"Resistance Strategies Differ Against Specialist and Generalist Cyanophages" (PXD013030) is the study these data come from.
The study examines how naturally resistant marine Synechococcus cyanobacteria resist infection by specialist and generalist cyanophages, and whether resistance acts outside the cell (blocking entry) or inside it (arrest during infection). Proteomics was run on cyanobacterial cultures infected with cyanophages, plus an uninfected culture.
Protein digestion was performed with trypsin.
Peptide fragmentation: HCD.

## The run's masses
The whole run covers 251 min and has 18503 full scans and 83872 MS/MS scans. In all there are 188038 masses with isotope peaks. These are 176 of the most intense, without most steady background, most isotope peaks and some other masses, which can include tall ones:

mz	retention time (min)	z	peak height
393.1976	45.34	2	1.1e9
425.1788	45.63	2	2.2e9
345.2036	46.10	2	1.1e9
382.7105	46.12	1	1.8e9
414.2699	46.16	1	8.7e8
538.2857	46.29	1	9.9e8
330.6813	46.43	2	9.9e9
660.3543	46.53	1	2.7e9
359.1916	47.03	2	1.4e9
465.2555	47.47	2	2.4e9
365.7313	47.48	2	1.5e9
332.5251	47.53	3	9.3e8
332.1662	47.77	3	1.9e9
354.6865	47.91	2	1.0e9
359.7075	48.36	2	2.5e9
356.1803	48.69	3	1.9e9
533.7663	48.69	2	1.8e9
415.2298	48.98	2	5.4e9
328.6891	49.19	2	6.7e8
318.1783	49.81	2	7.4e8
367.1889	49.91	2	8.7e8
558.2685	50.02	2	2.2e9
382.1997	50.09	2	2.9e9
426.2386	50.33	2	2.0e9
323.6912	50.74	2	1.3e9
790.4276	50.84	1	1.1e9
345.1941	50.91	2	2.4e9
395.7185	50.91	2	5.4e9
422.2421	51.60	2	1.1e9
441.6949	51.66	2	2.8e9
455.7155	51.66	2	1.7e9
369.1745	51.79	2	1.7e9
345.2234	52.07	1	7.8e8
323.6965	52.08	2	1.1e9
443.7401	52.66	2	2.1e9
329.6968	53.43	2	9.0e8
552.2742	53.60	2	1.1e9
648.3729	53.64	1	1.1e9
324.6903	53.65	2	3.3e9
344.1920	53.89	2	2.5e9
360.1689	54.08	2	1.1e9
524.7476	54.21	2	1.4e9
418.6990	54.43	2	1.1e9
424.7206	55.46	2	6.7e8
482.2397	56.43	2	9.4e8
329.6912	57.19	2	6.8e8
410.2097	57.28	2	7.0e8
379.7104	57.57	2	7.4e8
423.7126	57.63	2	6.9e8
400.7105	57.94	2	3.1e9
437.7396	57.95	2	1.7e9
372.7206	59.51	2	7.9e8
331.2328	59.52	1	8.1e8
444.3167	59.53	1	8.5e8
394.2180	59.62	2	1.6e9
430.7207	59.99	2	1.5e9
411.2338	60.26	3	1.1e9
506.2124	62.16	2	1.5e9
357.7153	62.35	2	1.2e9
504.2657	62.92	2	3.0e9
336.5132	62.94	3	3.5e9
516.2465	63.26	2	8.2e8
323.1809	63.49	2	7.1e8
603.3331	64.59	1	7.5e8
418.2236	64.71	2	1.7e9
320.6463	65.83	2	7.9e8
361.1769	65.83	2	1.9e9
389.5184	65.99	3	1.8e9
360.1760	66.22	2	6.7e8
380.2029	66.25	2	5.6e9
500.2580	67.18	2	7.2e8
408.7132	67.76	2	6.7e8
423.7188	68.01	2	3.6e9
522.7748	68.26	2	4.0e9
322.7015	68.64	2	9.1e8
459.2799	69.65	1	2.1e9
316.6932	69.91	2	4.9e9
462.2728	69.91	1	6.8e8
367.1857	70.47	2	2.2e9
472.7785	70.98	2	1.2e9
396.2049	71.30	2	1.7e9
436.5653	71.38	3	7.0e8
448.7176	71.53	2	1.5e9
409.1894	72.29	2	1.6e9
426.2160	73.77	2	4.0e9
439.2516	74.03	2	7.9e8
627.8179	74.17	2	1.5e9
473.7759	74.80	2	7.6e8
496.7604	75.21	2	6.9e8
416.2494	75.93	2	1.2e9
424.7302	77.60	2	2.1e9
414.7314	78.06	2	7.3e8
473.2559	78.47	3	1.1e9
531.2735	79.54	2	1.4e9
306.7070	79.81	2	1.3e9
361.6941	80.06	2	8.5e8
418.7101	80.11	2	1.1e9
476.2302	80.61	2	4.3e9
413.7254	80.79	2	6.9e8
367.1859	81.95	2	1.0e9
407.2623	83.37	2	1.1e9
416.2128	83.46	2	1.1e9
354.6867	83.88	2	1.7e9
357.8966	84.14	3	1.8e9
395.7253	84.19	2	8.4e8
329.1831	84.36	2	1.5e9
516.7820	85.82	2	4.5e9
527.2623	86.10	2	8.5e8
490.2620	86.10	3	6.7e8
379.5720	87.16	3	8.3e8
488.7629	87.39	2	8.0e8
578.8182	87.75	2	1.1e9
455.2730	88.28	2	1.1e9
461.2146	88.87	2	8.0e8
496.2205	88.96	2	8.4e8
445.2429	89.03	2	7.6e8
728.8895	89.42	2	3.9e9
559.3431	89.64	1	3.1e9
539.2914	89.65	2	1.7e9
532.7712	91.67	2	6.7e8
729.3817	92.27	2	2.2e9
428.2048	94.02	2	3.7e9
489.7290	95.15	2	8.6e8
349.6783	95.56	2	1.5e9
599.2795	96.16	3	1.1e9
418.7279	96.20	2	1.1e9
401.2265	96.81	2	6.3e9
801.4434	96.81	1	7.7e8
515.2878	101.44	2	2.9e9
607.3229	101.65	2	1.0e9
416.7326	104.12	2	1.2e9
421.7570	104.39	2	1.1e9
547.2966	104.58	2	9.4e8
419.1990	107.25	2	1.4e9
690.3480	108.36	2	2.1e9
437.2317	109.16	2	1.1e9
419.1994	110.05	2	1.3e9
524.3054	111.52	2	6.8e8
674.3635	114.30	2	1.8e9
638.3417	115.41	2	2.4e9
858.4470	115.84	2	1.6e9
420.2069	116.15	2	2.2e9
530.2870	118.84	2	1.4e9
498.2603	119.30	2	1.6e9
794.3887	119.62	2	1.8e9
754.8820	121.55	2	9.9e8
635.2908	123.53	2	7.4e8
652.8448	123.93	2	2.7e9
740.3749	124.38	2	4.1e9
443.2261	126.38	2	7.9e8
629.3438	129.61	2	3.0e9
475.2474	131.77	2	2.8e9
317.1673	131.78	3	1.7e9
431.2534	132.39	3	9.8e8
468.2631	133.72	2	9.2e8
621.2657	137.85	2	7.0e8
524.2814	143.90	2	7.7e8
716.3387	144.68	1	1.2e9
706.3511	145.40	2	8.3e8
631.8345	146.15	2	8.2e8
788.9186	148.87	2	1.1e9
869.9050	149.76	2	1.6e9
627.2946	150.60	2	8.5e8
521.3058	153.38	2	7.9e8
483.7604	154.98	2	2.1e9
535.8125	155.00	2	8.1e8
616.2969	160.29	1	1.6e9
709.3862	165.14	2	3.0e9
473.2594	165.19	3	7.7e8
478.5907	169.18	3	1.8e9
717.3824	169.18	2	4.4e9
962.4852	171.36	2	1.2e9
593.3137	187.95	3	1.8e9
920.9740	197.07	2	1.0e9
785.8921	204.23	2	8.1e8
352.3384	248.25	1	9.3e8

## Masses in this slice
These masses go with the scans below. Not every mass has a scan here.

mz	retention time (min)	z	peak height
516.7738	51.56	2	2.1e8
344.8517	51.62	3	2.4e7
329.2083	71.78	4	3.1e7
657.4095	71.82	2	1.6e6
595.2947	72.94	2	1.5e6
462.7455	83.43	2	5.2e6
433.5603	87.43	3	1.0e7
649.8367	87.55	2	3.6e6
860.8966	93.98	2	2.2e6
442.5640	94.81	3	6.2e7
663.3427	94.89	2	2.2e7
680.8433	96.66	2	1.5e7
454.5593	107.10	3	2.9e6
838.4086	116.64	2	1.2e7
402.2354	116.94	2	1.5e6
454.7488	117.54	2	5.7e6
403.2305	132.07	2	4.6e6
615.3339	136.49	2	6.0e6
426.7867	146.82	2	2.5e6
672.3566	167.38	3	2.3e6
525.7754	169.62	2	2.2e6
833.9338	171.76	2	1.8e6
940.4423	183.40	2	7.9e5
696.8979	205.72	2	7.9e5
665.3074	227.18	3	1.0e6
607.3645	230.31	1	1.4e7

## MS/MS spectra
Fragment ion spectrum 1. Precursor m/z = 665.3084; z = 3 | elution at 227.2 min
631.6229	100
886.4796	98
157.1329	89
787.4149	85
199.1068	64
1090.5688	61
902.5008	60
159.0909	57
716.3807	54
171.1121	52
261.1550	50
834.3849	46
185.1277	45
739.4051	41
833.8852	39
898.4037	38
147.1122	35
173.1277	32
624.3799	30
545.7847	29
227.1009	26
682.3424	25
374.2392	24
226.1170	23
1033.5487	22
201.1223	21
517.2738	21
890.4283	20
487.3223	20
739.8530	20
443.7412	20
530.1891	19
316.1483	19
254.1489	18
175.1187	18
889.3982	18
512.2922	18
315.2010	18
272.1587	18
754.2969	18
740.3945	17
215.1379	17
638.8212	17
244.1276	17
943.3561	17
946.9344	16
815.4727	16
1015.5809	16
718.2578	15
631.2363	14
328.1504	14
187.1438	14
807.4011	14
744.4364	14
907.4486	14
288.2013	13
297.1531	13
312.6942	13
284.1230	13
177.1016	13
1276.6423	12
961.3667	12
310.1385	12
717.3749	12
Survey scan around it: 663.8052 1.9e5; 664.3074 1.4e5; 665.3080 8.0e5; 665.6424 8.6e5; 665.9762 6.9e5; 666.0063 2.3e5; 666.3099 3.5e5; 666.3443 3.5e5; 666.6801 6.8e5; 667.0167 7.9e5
Proposed sequence: TPEGMDSWGFFDHLLNK
Reliability: 99%
Lower-ranked matches: nothing close
Annotated peaks: 147.11 [y1]; 159.09 [immonium W]; 171.11 [a2]; 199.11 [b2]; 227.10 [int PE]; 244.13 [y2-NH3]; 261.16 [y2]; 284.12 [int PEG]; 310.14 [b3-H2O]; 312.69 [y5++]; 328.15 [b3]; 374.24 [y3]; 443.74 [y7++]; 487.32 [y4]; 517.27 [y8++]; 530.19 [int PEGMD]; 545.78 [y9++]; 624.38 [y5]; 631.24 [b6]; 631.62 [y16+++]; 638.82 [y10++]; 682.34 [y11++]; 739.41 [y6]; 739.85 [y12++]; 754.30 [b13++]; 833.89 [y14++]; 834.38 [y14++ M+1]; 886.48 [y7]; 889.40 [y15-H2O++]; 898.40 [y15++]; 943.36 [b9-H2O]; 946.93 [y16++]; 961.37 [b9]; 1033.55 [y8]; 1090.57 [y9]; 1276.64 [y10]

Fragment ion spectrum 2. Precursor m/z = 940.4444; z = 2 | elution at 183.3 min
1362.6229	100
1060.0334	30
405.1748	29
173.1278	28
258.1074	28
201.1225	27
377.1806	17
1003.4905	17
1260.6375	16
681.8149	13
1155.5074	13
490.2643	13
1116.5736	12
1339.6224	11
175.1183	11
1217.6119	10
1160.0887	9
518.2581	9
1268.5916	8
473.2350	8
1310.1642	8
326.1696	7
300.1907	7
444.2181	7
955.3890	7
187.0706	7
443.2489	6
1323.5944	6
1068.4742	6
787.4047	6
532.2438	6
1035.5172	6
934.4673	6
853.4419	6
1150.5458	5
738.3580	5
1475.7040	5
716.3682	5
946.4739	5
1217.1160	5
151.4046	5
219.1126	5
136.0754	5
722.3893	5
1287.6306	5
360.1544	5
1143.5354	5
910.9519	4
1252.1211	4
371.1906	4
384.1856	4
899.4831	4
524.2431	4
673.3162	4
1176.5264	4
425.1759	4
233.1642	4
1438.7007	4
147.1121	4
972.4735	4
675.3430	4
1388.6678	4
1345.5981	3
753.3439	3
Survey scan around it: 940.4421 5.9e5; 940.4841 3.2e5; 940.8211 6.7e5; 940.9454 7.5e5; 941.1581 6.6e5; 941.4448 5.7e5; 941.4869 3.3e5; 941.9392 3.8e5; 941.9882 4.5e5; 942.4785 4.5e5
Proposed sequence: GEAFIPDDTFAAINNER
Reliability: 99%
Lower-ranked matches: nothing close
Annotated peaks: 175.12 [y1]; 187.07 [b2]; 258.11 [b3]; 326.17 [int IPD]; 377.18 [a4]; 405.17 [b4]; 473.24 [int FIPD]; 490.26 [a5]; 518.26 [b5]; 532.24 [y4]; 681.81 [y12++]; 716.37 [y6]; 738.36 [y13++]; 787.40 [y7]; 934.47 [y8]; 1035.52 [y9]; 1150.55 [y10]; 1345.60 [y12-NH3]; 1362.62 [y12]; 1475.70 [y13]
Apparently also in the isolation window: EAGGQVALSLSDGFC(cam)VDR, charge 2, m/z 940.94; its peaks: 955.39 [y8]; 1068.47 [y9]; 1155.51 [y10]; 1268.59 [y11]; 1339.62 [y12]; 1438.70 [y13]

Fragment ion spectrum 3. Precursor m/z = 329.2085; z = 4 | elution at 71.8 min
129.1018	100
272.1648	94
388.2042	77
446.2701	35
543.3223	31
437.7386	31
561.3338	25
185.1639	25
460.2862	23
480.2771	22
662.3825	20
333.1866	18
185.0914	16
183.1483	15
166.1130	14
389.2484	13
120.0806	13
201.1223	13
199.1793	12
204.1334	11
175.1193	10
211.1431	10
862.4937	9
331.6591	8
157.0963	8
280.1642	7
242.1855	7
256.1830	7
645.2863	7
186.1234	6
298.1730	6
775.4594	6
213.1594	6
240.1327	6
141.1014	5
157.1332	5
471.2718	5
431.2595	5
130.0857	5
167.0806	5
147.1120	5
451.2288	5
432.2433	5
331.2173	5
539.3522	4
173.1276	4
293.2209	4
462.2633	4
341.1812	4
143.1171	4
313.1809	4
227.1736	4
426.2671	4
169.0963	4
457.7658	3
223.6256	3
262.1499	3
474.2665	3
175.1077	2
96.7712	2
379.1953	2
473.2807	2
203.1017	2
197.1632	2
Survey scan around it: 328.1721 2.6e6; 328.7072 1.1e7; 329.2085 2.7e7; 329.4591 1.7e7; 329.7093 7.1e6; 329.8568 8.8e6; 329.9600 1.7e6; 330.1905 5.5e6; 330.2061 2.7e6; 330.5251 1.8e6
Proposed sequence: LLKPSITTAK(cam)GK
Reliability: 90%
Lower-ranked matches: nothing close
Annotated peaks: 129.10 [y1-H2O]; 130.09 [y1-NH3]; 147.11 [y1]; 186.12 [y2-H2O]; 199.18 [a2]; 204.13 [y2]; 227.17 [b2]; 272.16 [y5-H2O++]; 280.16 [int PSI-H2O]; 298.17 [int PSI]; 389.25 [y3]; 426.27 [int LKPS]; 460.29 [y4]; 471.27 [y9-H2O++]; 480.28 [y9++]; 539.35 [b5]; 543.32 [y5-H2O]; 561.33 [y5]; 662.38 [y6]; 775.46 [y7]; 862.49 [y8]

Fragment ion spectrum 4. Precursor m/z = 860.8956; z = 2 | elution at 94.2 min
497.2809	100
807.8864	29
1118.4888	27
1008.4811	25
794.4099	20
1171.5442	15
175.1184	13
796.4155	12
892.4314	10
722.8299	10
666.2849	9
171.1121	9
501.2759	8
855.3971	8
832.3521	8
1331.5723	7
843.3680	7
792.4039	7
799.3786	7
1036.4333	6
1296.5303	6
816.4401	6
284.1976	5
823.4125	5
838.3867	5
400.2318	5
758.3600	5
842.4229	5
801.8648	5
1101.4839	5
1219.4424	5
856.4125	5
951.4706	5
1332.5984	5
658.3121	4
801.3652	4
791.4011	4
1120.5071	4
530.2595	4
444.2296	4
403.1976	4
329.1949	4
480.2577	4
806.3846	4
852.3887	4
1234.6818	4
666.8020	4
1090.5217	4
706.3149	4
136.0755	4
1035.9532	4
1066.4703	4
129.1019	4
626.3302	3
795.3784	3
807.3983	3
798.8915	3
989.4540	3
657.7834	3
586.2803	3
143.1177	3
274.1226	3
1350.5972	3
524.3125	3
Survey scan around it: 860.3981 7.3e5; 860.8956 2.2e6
Proposed sequence: unknown

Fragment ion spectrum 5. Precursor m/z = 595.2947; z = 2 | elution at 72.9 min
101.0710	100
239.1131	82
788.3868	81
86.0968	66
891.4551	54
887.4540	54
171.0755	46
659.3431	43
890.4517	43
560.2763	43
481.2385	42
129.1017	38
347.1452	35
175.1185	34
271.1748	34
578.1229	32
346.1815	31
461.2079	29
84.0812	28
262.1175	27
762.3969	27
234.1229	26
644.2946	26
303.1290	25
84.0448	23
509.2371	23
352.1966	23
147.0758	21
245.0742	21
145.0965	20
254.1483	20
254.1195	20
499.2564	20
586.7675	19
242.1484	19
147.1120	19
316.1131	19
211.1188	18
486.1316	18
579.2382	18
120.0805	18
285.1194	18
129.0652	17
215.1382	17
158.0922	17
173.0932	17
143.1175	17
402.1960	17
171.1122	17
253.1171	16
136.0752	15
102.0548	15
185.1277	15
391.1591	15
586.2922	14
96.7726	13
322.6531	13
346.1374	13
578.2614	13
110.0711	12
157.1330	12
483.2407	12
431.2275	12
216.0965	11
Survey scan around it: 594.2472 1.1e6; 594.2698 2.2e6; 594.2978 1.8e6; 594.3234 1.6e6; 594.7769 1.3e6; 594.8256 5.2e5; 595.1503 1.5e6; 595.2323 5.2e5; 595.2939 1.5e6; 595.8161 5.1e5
Proposed sequence: SSQVEVVDGNR
Reliability: 99%
Lower-ranked matches: nothing close
Annotated peaks: 84.04 [immonium E-H2O]; 101.07 [immonium Q]; 102.05 [immonium E]; 147.08 [a2]; 158.09 [y1-NH3]; 175.12 [y1]; 285.12 [b3-H2O]; 303.13 [b3]; 346.18 [y3]; 402.20 [b4]; 461.21 [y4]; 499.26 [y9-H2O++]; 560.28 [y5]; 659.34 [y6]; 788.39 [y7]; 887.45 [y8]

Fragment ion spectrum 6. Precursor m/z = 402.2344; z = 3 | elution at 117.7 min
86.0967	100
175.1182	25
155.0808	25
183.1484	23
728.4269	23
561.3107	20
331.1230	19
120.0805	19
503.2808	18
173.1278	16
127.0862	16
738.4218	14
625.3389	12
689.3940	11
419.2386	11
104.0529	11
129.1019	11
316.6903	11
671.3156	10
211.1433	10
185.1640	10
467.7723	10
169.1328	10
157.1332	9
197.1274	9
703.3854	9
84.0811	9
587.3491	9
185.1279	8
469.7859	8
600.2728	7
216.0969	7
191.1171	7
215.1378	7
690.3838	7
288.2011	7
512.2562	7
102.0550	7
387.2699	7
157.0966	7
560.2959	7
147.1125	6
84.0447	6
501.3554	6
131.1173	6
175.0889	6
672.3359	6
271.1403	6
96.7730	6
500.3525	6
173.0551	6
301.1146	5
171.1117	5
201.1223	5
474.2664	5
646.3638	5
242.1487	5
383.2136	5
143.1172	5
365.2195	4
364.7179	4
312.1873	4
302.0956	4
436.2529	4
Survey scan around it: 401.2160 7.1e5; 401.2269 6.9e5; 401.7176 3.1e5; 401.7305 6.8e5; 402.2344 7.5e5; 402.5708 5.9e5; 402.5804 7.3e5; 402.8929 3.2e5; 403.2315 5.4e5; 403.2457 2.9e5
Proposed sequence: none found

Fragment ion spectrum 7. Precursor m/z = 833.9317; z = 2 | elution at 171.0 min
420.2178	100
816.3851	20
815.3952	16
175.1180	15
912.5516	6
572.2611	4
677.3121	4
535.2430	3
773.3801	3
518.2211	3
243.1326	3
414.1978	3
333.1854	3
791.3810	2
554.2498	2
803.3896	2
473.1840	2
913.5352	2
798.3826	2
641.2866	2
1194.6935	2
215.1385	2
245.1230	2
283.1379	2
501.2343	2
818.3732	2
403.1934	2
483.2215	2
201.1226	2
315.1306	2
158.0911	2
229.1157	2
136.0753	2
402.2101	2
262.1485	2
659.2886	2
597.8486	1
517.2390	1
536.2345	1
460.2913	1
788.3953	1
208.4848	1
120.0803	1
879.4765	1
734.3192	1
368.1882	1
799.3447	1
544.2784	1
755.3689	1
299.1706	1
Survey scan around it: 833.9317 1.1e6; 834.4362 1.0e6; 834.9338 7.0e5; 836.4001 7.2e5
Proposed sequence: LEDDPANPELILTAR
Reliability: 90%
Lower-ranked matches: nothing close
Annotated peaks: 158.09 [y1-NH3]; 175.12 [y1]; 215.14 [a2]; 243.13 [b2]; 460.29 [y4]; 473.18 [b4]; 597.85 [y11++]; 641.29 [b6]; 912.55 [y8]; 1194.69 [y11]

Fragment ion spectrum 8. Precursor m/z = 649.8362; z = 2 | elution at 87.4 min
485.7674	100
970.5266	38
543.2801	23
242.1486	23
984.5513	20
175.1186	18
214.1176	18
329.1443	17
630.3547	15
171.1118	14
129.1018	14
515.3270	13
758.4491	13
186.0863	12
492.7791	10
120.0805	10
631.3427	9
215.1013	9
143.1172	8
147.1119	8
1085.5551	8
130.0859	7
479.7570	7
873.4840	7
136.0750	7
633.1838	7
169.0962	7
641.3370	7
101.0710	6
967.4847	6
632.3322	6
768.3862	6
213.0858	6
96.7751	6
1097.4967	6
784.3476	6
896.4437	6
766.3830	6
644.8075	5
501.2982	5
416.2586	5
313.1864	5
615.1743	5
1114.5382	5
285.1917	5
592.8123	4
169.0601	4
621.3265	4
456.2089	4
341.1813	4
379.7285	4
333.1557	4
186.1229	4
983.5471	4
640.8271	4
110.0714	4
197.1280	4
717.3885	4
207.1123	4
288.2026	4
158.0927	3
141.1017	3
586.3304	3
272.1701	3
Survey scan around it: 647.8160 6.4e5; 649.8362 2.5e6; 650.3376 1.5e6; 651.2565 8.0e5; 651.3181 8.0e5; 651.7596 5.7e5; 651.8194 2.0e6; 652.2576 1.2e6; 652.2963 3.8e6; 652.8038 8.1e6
Proposed sequence: GGVDPDKDVQIR
Reliability: 99%
Lower-ranked matches: nothing close
Annotated peaks: 101.07 [immonium Q]; 158.09 [y1-NH3]; 175.12 [y1]; 186.12 [a3]; 213.09 [int DP]; 214.12 [b3]; 215.10 [int VD]; 242.15 [int QI]; 288.20 [y2]; 329.14 [b4]; 341.18 [int PDK]; 379.73 [y6++]; 416.26 [y3]; 456.21 [int DPDK]; 485.77 [y8++]; 515.33 [y4]; 543.28 [y9++]; 592.81 [y10++]; 621.33 [y11++]; 630.35 [y5]; 640.83 [prec-H2O++]; 758.45 [y6]; 784.35 [b8]; 873.48 [y7]; 970.53 [y8]; 1085.56 [y9]

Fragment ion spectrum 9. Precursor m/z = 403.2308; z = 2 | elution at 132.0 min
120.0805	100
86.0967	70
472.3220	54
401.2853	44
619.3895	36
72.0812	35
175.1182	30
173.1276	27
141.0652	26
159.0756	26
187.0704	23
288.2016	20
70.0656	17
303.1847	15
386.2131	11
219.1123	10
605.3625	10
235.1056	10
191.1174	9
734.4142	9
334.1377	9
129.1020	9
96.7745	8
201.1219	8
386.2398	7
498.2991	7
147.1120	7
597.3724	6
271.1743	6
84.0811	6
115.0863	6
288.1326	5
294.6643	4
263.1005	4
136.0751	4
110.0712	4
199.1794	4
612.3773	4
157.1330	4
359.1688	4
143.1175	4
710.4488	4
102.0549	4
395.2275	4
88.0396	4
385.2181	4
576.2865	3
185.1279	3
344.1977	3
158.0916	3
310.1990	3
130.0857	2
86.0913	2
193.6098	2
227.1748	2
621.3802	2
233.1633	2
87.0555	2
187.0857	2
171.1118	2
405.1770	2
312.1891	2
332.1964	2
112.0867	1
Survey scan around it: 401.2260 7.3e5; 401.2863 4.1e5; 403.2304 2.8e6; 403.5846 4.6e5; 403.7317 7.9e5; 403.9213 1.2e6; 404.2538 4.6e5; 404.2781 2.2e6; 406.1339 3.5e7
Proposed sequence: ADFAIIR
Reliability: 99%
Lower-ranked matches: nothing close
Annotated peaks: 86.10 [immonium L/I]; 88.04 [immonium D]; 112.09 [immonium R-NH3]; 120.08 [immonium F]; 157.13 [int AI-CO]; 158.09 [y1-NH3]; 159.08 [a2]; 175.12 [y1]; 185.13 [int AI]; 187.07 [b2]; 191.12 [int FA-CO]; 199.18 [int II-CO]; 219.11 [int FA]; 227.17 [int II]; 235.11 [int DF-CO]; 263.10 [int DF]; 271.17 [y2-NH3]; 288.20 [y2]; 310.20 [y5++]; 332.20 [int FAI]; 334.14 [b3]; 401.29 [y3]; 405.18 [b4]; 472.32 [y4]; 619.39 [y5]; 734.41 [y6]

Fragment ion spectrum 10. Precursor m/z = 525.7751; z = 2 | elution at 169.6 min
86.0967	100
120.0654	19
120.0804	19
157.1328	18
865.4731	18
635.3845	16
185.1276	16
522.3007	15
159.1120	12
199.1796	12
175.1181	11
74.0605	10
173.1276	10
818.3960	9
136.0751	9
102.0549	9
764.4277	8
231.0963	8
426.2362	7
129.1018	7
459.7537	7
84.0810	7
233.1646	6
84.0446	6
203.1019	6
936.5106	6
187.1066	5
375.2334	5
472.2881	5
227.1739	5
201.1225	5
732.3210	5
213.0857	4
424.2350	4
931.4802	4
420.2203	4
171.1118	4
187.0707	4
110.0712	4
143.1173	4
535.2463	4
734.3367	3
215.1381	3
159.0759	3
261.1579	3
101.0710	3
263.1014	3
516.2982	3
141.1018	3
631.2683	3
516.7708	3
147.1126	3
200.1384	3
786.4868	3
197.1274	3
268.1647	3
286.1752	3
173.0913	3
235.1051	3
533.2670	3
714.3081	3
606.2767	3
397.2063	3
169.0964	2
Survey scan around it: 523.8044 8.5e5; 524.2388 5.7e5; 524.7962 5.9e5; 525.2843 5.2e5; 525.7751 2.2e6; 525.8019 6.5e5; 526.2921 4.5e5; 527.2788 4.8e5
Proposed sequence: KAADFLDGLT
Reliability: 90%
Lower-ranked matches: nothing close
Annotated peaks: 74.06 [immonium T]; 84.08 [immonium K-NH3]; 86.10 [immonium L/I]; 102.05 [y1-H2O]; 120.07 [y1]; 120.08 [immonium F]; 200.14 [b2]; 215.14 [y2-H2O]; 516.77 [prec-H2O++]; 533.27 [b5]; 818.40 [b8]; 931.48 [b9]

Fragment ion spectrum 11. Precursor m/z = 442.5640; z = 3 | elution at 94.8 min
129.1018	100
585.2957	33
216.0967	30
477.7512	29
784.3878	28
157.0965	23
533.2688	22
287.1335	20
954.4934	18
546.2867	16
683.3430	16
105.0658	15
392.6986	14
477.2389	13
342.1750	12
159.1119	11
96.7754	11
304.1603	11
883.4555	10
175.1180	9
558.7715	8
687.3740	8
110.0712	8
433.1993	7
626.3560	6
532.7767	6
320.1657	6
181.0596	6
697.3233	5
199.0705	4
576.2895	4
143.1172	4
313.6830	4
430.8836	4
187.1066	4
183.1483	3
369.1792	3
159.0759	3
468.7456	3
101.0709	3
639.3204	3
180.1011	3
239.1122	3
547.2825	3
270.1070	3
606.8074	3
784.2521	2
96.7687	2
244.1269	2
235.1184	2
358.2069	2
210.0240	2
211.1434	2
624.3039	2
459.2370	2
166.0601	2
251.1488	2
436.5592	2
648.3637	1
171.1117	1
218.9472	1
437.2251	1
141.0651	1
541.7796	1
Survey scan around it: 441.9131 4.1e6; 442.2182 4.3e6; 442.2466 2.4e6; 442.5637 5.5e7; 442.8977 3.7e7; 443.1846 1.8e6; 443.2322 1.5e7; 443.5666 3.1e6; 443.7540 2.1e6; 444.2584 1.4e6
Proposed sequence: GVSQAVTHIEER
Reliability: 99%
Lower-ranked matches: nothing close
Annotated peaks: 101.07 [immonium Q]; 110.07 [immonium H]; 129.10 [a2]; 143.12 [int AV-CO]; 157.10 [b2]; 159.11 [int VS-CO]; 171.11 [int AV]; 175.12 [y1]; 187.11 [int VS]; 216.10 [int SQ]; 239.11 [int TH]; 244.13 [b3]; 251.15 [int HI]; 287.13 [y2-NH3]; 304.16 [y2]; 342.18 [y5++]; 392.70 [y6++]; 433.20 [y3]; 436.56 [prec-H2O+++]; 468.75 [y8-H2O++]; 477.75 [y8++]; 532.78 [y9-H2O++]; 533.27 [y9-NH3++]; 541.78 [y9++]; 546.29 [y4]; 576.29 [b11++]; 585.30 [y10++]; 683.34 [y5]; 784.39 [y6]; 883.46 [y7]; 954.49 [y8]

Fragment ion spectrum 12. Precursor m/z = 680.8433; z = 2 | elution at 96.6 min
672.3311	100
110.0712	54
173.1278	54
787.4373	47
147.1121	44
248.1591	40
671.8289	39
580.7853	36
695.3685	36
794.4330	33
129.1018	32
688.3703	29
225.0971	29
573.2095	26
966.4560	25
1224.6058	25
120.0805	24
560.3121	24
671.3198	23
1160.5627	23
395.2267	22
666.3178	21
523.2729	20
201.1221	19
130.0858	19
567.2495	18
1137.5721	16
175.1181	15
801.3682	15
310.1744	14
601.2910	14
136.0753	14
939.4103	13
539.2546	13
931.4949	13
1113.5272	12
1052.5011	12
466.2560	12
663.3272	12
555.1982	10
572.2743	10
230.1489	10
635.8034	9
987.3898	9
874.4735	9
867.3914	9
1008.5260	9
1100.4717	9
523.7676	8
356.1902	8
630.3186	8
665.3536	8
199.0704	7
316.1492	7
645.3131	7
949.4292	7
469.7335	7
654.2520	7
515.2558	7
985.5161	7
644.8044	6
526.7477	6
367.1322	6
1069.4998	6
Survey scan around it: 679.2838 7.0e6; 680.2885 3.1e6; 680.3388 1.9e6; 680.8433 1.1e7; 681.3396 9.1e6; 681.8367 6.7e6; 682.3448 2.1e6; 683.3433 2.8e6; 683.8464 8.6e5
Proposed sequence: TVDNHVSNVFTK
Reliability: 99%
Lower-ranked matches: nothing close
Annotated peaks: 110.07 [immonium H]; 120.08 [immonium F]; 129.10 [y1-H2O]; 130.09 [y1-NH3]; 147.11 [y1]; 173.13 [a2]; 201.12 [b2]; 230.15 [y2-H2O]; 248.16 [y2]; 316.15 [b3]; 367.13 [int DNH]; 395.23 [y3]; 466.26 [y8++]; 523.27 [y9++]; 539.25 [a5]; 567.25 [b5]; 572.27 [y10-NH3++]; 580.79 [y10++]; 630.32 [y11++]; 666.32 [b6]; 672.33 [prec-NH3++]; 695.37 [y6]; 794.43 [y7]; 867.39 [b8]; 931.49 [y8]; 949.43 [b9-NH3]; 966.46 [b9]; 1113.53 [b10]; 1160.56 [y10]

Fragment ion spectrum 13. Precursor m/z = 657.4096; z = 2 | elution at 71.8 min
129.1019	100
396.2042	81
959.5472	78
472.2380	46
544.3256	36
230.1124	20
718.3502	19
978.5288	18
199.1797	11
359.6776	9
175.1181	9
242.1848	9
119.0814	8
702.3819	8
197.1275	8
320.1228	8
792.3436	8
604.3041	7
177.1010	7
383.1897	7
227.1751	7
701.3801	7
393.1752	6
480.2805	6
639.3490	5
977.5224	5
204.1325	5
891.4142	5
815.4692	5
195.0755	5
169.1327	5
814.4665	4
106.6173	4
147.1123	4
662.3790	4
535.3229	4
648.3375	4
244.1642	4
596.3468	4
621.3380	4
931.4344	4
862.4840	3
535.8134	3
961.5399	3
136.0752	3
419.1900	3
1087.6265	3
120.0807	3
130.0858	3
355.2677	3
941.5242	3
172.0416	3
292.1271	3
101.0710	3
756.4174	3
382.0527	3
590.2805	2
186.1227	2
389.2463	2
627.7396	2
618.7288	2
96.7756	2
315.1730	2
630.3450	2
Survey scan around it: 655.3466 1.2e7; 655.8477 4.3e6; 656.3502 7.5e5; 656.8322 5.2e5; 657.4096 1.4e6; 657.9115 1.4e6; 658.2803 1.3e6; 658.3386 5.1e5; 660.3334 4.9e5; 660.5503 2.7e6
Same neutral mass as scan 3, at another charge and at about the same time. Recurring here: scan 3's b2, y1, y2, y3, y6, y8 and y9++.
Proposed sequence: LLKPSITTAK(cam)GK
Reliability: 90%
Lower-ranked matches: nothing close
Annotated peaks: 129.10 [y1-H2O]; 130.09 [y1-NH3]; 147.11 [y1]; 186.12 [y2-H2O]; 199.18 [a2]; 204.13 [y2]; 227.18 [b2]; 355.27 [b3]; 389.25 [y3]; 480.28 [y9++]; 535.32 [y10-H2O++]; 535.81 [y10-NH3++]; 544.33 [y10++]; 662.38 [y6]; 862.48 [y8]; 941.52 [y9-H2O]; 959.55 [y9]; 1087.63 [y10]

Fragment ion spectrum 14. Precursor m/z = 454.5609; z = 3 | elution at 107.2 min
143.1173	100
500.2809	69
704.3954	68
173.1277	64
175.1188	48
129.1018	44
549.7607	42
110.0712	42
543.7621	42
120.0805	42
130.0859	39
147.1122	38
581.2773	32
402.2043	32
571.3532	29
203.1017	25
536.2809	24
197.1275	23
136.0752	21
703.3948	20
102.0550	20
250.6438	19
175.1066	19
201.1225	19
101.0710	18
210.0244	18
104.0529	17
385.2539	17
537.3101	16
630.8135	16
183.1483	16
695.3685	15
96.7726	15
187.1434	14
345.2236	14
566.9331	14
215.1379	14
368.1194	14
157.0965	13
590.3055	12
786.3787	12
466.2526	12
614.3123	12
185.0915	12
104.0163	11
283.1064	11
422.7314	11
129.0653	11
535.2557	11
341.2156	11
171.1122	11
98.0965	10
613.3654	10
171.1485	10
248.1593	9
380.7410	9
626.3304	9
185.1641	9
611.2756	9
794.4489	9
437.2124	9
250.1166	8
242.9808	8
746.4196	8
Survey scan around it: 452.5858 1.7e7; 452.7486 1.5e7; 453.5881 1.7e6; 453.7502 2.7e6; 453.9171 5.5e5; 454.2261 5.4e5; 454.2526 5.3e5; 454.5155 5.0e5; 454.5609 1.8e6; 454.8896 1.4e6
Compared with scan 12, this peptide measures about 0.99 Da heavier. Recurring here: that scan's b2, y1, y2, y6 and y8++. Shifted by that mass, divided by the ion's charge: that scan's y10++ to 581.28, y11++ to 630.81.
Proposed sequence: TVDN(deam)HVSNVFTK
Reliability: 95%
Lower-ranked matches: nothing close
Annotated peaks: 110.07 [immonium H]; 120.08 [immonium F]; 129.10 [y1-H2O]; 130.09 [y1-NH3]; 147.11 [y1]; 173.13 [a2]; 201.12 [b2]; 248.16 [y2]; 368.12 [int DN(deam)H]; 466.25 [y8++]; 581.28 [y10++]; 630.81 [y11++]; 695.37 [y6]

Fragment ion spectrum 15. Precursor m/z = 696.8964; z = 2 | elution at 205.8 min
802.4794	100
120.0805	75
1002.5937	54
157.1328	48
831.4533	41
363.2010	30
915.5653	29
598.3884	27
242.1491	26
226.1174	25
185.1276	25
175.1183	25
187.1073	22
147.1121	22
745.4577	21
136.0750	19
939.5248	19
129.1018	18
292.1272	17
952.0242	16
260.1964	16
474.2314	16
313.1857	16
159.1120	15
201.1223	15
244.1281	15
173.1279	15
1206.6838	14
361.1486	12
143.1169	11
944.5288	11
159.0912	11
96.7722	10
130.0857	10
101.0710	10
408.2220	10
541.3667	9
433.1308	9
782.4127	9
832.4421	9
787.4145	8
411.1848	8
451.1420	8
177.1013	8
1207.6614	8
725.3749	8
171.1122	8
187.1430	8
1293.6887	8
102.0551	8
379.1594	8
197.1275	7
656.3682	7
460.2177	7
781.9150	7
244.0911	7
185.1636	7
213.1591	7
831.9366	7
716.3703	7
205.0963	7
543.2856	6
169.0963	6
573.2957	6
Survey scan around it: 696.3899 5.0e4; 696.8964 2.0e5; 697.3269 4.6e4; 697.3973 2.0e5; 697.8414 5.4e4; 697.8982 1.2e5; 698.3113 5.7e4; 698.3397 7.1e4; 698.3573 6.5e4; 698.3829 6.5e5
Proposed sequence: VSGFSIGFGPALIK
Reliability: 99%
Lower-ranked matches: nothing close
Annotated peaks: 120.08 [immonium F]; 129.10 [y1-H2O]; 130.09 [y1-NH3]; 143.12 [int IG-CO]; 147.11 [y1]; 157.13 [int AL-CO]; 159.11 [a2]; 169.10 [b2-H2O]; 171.11 [int IG]; 173.13 [int SI-CO]; 177.10 [int GF-CO]; 185.13 [int AL]; 187.11 [b2]; 201.12 [int SI]; 205.10 [int GF]; 226.12 [b3-H2O]; 244.13 [b3]; 260.20 [y2]; 292.13 [int SGF]; 379.16 [int SGFS]; 460.22 [b5-H2O]; 541.37 [y5]; 573.30 [b6-H2O]; 598.39 [y6]; 745.46 [y7]; 802.48 [y8]; 915.57 [y9]; 1002.59 [y10]; 1206.68 [y12]

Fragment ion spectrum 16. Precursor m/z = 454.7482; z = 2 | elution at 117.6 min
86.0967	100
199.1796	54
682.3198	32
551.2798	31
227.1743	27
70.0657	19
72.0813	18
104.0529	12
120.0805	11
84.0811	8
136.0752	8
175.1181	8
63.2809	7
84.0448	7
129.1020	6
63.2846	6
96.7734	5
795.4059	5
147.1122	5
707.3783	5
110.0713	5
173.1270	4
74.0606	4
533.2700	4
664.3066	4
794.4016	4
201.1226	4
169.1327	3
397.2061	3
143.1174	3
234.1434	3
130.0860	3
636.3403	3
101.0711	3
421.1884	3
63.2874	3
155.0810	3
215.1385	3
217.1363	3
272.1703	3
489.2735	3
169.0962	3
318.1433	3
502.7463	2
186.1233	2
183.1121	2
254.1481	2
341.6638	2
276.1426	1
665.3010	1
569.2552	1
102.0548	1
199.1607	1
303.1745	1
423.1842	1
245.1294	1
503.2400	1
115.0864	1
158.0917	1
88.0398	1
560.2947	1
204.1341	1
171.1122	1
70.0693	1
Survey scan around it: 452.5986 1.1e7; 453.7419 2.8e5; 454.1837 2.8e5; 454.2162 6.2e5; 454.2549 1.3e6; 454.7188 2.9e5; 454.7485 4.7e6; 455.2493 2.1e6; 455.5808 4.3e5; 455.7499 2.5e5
Proposed sequence: LIMPGYSK
Reliability: 99%
Lower-ranked matches: nothing close
Annotated peaks: 70.07 [immonium P]; 84.08 [immonium K-NH3]; 86.10 [immonium L/I]; 104.05 [immonium M]; 129.10 [y1-H2O]; 130.09 [y1-NH3]; 136.08 [immonium Y]; 147.11 [y1]; 155.08 [int PG]; 199.18 [a2]; 217.14 [int IM-CO]; 227.17 [b2]; 234.14 [y2]; 245.13 [int IM]; 276.14 [y5++]; 318.14 [int PGY]; 341.66 [y6++]; 397.21 [y3]; 533.27 [y5-H2O]; 551.28 [y5]; 664.31 [y6-H2O]; 682.32 [y6]; 795.41 [y7]

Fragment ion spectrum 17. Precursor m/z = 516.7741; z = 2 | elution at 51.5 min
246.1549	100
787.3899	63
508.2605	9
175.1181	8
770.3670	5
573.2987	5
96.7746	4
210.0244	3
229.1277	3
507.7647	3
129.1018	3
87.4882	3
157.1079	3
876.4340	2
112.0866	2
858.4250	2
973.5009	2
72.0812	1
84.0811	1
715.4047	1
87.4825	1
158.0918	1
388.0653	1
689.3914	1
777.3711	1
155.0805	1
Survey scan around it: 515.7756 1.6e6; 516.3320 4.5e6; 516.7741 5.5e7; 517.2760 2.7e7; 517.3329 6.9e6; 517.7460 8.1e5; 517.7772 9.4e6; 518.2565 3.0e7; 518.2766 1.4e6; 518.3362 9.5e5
Proposed sequence: RVSTEVDAR
Reliability: 99%
Lower-ranked matches: nothing close
Annotated peaks: 72.08 [immonium V]; 112.09 [immonium R-NH3]; 157.11 [y1-H2O]; 158.09 [y1-NH3]; 175.12 [y1]; 229.13 [y2-NH3]; 246.15 [y2]; 507.76 [prec-H2O++]; 508.26 [prec-NH3++]; 573.30 [b5]; 770.37 [b7-NH3]; 777.37 [y7]; 787.39 [b7]; 858.43 [b8]; 876.43 [y8]

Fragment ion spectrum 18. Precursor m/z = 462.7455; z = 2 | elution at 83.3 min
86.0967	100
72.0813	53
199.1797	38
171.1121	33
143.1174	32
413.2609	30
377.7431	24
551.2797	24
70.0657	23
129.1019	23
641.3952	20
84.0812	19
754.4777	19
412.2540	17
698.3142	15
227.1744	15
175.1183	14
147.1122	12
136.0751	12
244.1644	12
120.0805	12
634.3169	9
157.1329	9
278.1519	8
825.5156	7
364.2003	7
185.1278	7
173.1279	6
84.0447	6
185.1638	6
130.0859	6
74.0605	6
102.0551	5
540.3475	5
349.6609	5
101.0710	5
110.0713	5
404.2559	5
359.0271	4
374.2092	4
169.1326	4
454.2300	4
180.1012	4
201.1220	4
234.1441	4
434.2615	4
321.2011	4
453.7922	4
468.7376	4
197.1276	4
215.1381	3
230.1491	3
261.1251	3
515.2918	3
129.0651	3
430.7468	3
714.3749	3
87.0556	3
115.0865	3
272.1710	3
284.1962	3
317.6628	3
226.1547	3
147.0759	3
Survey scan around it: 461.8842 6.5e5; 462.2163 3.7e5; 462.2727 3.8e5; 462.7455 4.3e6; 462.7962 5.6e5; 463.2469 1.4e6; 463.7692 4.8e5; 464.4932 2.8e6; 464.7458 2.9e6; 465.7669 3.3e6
Relative to scan 16, this peptide measures about 15.99 Da heavier. Recurring here: scan 16's b2, y1, y2 and y5. Moved by the same mass, divided by the ion's charge: that scan's y6 to 698.31, y6++ to 349.66.
Proposed sequence: LIM(ox)PGYSK
Reliability: 99%
Lower-ranked matches: nothing close
Annotated peaks: 70.07 [immonium P]; 84.08 [immonium K-NH3]; 86.10 [immonium L/I]; 129.10 [y1-H2O]; 130.09 [y1-NH3]; 136.08 [immonium Y]; 147.11 [y1]; 199.18 [a2]; 227.17 [b2]; 234.14 [y2]; 317.66 [y6-CH4SO++]; 349.66 [y6++]; 374.21 [b3]; 430.75 [prec-CH4SO++]; 454.23 [y4]; 551.28 [y5]; 634.32 [y6-CH4SO]; 698.31 [y6]; 714.37 [b7-CH4SO]

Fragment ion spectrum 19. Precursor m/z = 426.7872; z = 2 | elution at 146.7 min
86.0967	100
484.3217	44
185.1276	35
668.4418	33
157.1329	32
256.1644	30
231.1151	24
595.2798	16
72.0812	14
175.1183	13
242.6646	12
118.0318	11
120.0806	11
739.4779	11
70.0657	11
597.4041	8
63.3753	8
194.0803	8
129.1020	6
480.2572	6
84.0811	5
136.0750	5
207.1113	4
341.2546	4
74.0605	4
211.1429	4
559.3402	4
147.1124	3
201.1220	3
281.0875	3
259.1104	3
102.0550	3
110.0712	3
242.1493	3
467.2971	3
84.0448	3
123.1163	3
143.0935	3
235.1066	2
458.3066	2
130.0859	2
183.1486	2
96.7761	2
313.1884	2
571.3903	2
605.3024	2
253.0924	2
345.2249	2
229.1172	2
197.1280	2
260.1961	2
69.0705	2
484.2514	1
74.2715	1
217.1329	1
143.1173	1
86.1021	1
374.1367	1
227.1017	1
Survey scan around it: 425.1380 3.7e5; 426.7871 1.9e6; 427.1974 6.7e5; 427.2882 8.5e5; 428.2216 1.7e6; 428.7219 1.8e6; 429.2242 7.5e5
Proposed sequence: LAALPLVR
Reliability: 99%
Lower-ranked matches: nothing close
Annotated peaks: 70.07 [immonium P]; 72.08 [immonium V]; 86.10 [immonium L/I]; 157.13 [a2]; 175.12 [y1]; 183.15 [int LP-CO]; 185.13 [b2]; 211.14 [int LP]; 242.66 [y4++]; 256.16 [b3]; 467.30 [y4-NH3]; 484.32 [y4]; 597.40 [y5]; 668.44 [y6]; 739.48 [y7]

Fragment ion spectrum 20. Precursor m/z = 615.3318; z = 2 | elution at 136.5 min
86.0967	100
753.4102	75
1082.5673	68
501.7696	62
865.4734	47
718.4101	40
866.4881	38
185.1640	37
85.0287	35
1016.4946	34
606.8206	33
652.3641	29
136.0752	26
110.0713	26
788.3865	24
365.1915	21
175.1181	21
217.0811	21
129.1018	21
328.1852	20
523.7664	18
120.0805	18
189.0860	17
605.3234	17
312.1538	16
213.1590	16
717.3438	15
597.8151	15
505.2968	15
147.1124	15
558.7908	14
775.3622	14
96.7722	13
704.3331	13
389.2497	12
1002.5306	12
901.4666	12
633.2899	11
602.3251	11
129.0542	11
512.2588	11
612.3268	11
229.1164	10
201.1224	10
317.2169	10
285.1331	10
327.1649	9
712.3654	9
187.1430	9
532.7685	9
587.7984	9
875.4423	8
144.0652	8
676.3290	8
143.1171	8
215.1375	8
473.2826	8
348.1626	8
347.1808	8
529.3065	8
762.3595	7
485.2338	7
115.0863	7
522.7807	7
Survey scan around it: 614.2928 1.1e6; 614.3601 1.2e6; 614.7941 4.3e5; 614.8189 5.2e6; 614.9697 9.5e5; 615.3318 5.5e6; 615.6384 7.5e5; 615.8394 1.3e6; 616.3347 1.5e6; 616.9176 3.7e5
Proposed sequence: LNHFLTDITR
Reliability: 99%
Lower-ranked matches: nothing close
Annotated peaks: 86.10 [immonium L/I]; 110.07 [immonium H]; 120.08 [immonium F]; 175.12 [y1]; 347.18 [b3-H2O]; 348.16 [b3-NH3]; 365.19 [b3]; 389.25 [y3]; 501.77 [y8++]; 512.26 [b4]; 558.79 [y9++]; 605.32 [y5]; 606.82 [prec-NH3++]; 718.41 [y6]; 865.47 [y7]; 1002.53 [y8]

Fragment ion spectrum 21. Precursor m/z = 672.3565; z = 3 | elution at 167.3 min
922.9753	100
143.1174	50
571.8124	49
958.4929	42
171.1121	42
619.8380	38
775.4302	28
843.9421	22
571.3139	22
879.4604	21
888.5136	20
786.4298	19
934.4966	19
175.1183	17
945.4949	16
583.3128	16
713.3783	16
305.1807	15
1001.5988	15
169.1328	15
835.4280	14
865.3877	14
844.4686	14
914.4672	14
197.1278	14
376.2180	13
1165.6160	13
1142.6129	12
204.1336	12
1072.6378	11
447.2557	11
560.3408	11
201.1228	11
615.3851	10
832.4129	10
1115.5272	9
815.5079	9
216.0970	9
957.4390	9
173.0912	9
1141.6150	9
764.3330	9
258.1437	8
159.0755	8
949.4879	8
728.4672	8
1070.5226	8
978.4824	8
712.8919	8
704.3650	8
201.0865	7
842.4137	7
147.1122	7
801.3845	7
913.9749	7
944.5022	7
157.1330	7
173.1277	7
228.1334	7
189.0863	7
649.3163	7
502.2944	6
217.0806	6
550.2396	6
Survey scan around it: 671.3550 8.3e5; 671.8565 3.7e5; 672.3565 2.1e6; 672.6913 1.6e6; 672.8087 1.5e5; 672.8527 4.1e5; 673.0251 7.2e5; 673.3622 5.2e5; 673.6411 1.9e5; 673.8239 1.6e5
Proposed sequence: VASADFTNHALISQLAATGK
Reliability: 99%
Lower-ranked matches: nothing close
Annotated peaks: 143.12 [a2]; 147.11 [y1]; 159.08 [int AS]; 171.11 [b2]; 173.09 [int AT]; 173.13 [int IS-CO]; 201.12 [int IS]; 204.13 [y2]; 216.10 [int TN]; 258.14 [b3]; 305.18 [y3]; 376.22 [y4]; 447.26 [y5]; 560.34 [y6]; 712.89 [y14++]; 775.43 [y8]; 786.43 [y15++]; 835.43 [y16-NH3++]; 843.94 [y16++]; 879.46 [y17++]; 888.51 [y9]; 913.97 [y18-H2O++]; 914.47 [y18-NH3++]; 922.98 [y18++]; 949.49 [y19-H2O++]; 958.49 [y19++]; 1001.60 [y10]; 1072.64 [y11]

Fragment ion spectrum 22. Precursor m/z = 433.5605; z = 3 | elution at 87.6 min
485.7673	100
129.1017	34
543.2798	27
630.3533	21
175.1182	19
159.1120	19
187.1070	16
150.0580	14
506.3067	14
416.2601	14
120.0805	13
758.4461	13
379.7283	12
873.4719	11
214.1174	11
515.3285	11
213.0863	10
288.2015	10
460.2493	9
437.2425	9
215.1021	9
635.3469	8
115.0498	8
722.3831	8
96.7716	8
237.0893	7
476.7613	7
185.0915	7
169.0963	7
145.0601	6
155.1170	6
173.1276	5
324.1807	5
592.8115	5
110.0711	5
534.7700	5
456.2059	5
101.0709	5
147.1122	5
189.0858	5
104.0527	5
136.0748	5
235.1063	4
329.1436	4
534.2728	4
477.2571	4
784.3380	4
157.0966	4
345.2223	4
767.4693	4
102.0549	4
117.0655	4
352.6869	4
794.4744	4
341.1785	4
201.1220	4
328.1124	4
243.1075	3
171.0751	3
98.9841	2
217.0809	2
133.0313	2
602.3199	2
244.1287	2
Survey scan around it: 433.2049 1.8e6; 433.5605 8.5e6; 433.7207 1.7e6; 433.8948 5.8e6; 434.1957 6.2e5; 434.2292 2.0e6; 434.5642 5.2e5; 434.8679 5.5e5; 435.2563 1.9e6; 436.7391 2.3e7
Same neutral mass as scan 8, at another charge and at about the same time. The peaks in common include scan 8's y4, y5, y6, y6++, y7, y8++, y9++ and y10++.
Proposed sequence: GGVDPDKDVQIR
Reliability: 99%
Lower-ranked matches: nothing close
Annotated peaks: 101.07 [immonium Q]; 115.05 [b2]; 129.10 [int GV-CO]; 157.10 [int GV]; 175.12 [y1]; 185.09 [int DP-CO]; 187.11 [int VD-CO]; 213.09 [int DP]; 214.12 [b3]; 215.10 [int VD]; 244.13 [int DK]; 288.20 [y2]; 328.11 [int DPD]; 329.14 [b4]; 341.18 [int PDK]; 379.73 [y6++]; 416.26 [y3]; 437.24 [y7++]; 456.21 [int DPDK]; 476.76 [y8-H2O++]; 477.26 [y8-NH3++]; 485.77 [y8++]; 515.33 [y4]; 534.27 [y9-H2O++]; 534.77 [y9-NH3++]; 543.28 [y9++]; 592.81 [y10++]; 630.35 [y5]; 758.45 [y6]; 784.34 [b8]; 873.47 [y7]

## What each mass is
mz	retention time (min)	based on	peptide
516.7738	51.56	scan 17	RVSTEVDAR
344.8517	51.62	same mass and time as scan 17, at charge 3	RVSTEVDAR
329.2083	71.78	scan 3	LLKPSITTAK(cam)GK
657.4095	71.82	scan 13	LLKPSITTAK(cam)GK
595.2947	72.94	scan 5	SSQVEVVDGNR
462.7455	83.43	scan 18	LIM(ox)PGYSK
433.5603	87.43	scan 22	GGVDPDKDVQIR
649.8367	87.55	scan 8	GGVDPDKDVQIR
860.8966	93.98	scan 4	not assigned
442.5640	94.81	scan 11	GVSQAVTHIEER
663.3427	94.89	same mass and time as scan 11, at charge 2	GVSQAVTHIEER
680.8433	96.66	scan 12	TVDNHVSNVFTK
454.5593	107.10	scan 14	TVDN(deam)HVSNVFTK
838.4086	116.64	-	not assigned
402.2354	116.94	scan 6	not assigned
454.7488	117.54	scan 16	LIMPGYSK
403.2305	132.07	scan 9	ADFAIIR
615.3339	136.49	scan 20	LNHFLTDITR
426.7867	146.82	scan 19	LAALPLVR
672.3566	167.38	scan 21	VASADFTNHALISQLAATGK
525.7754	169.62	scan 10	KAADFLDGLT
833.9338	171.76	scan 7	LEDDPANPELILTAR
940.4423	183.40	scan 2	GEAFIPDDTFAAINNER
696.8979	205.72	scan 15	VSGFSIGFGPALIK
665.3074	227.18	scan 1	TPEGMDSWGFFDHLLNK
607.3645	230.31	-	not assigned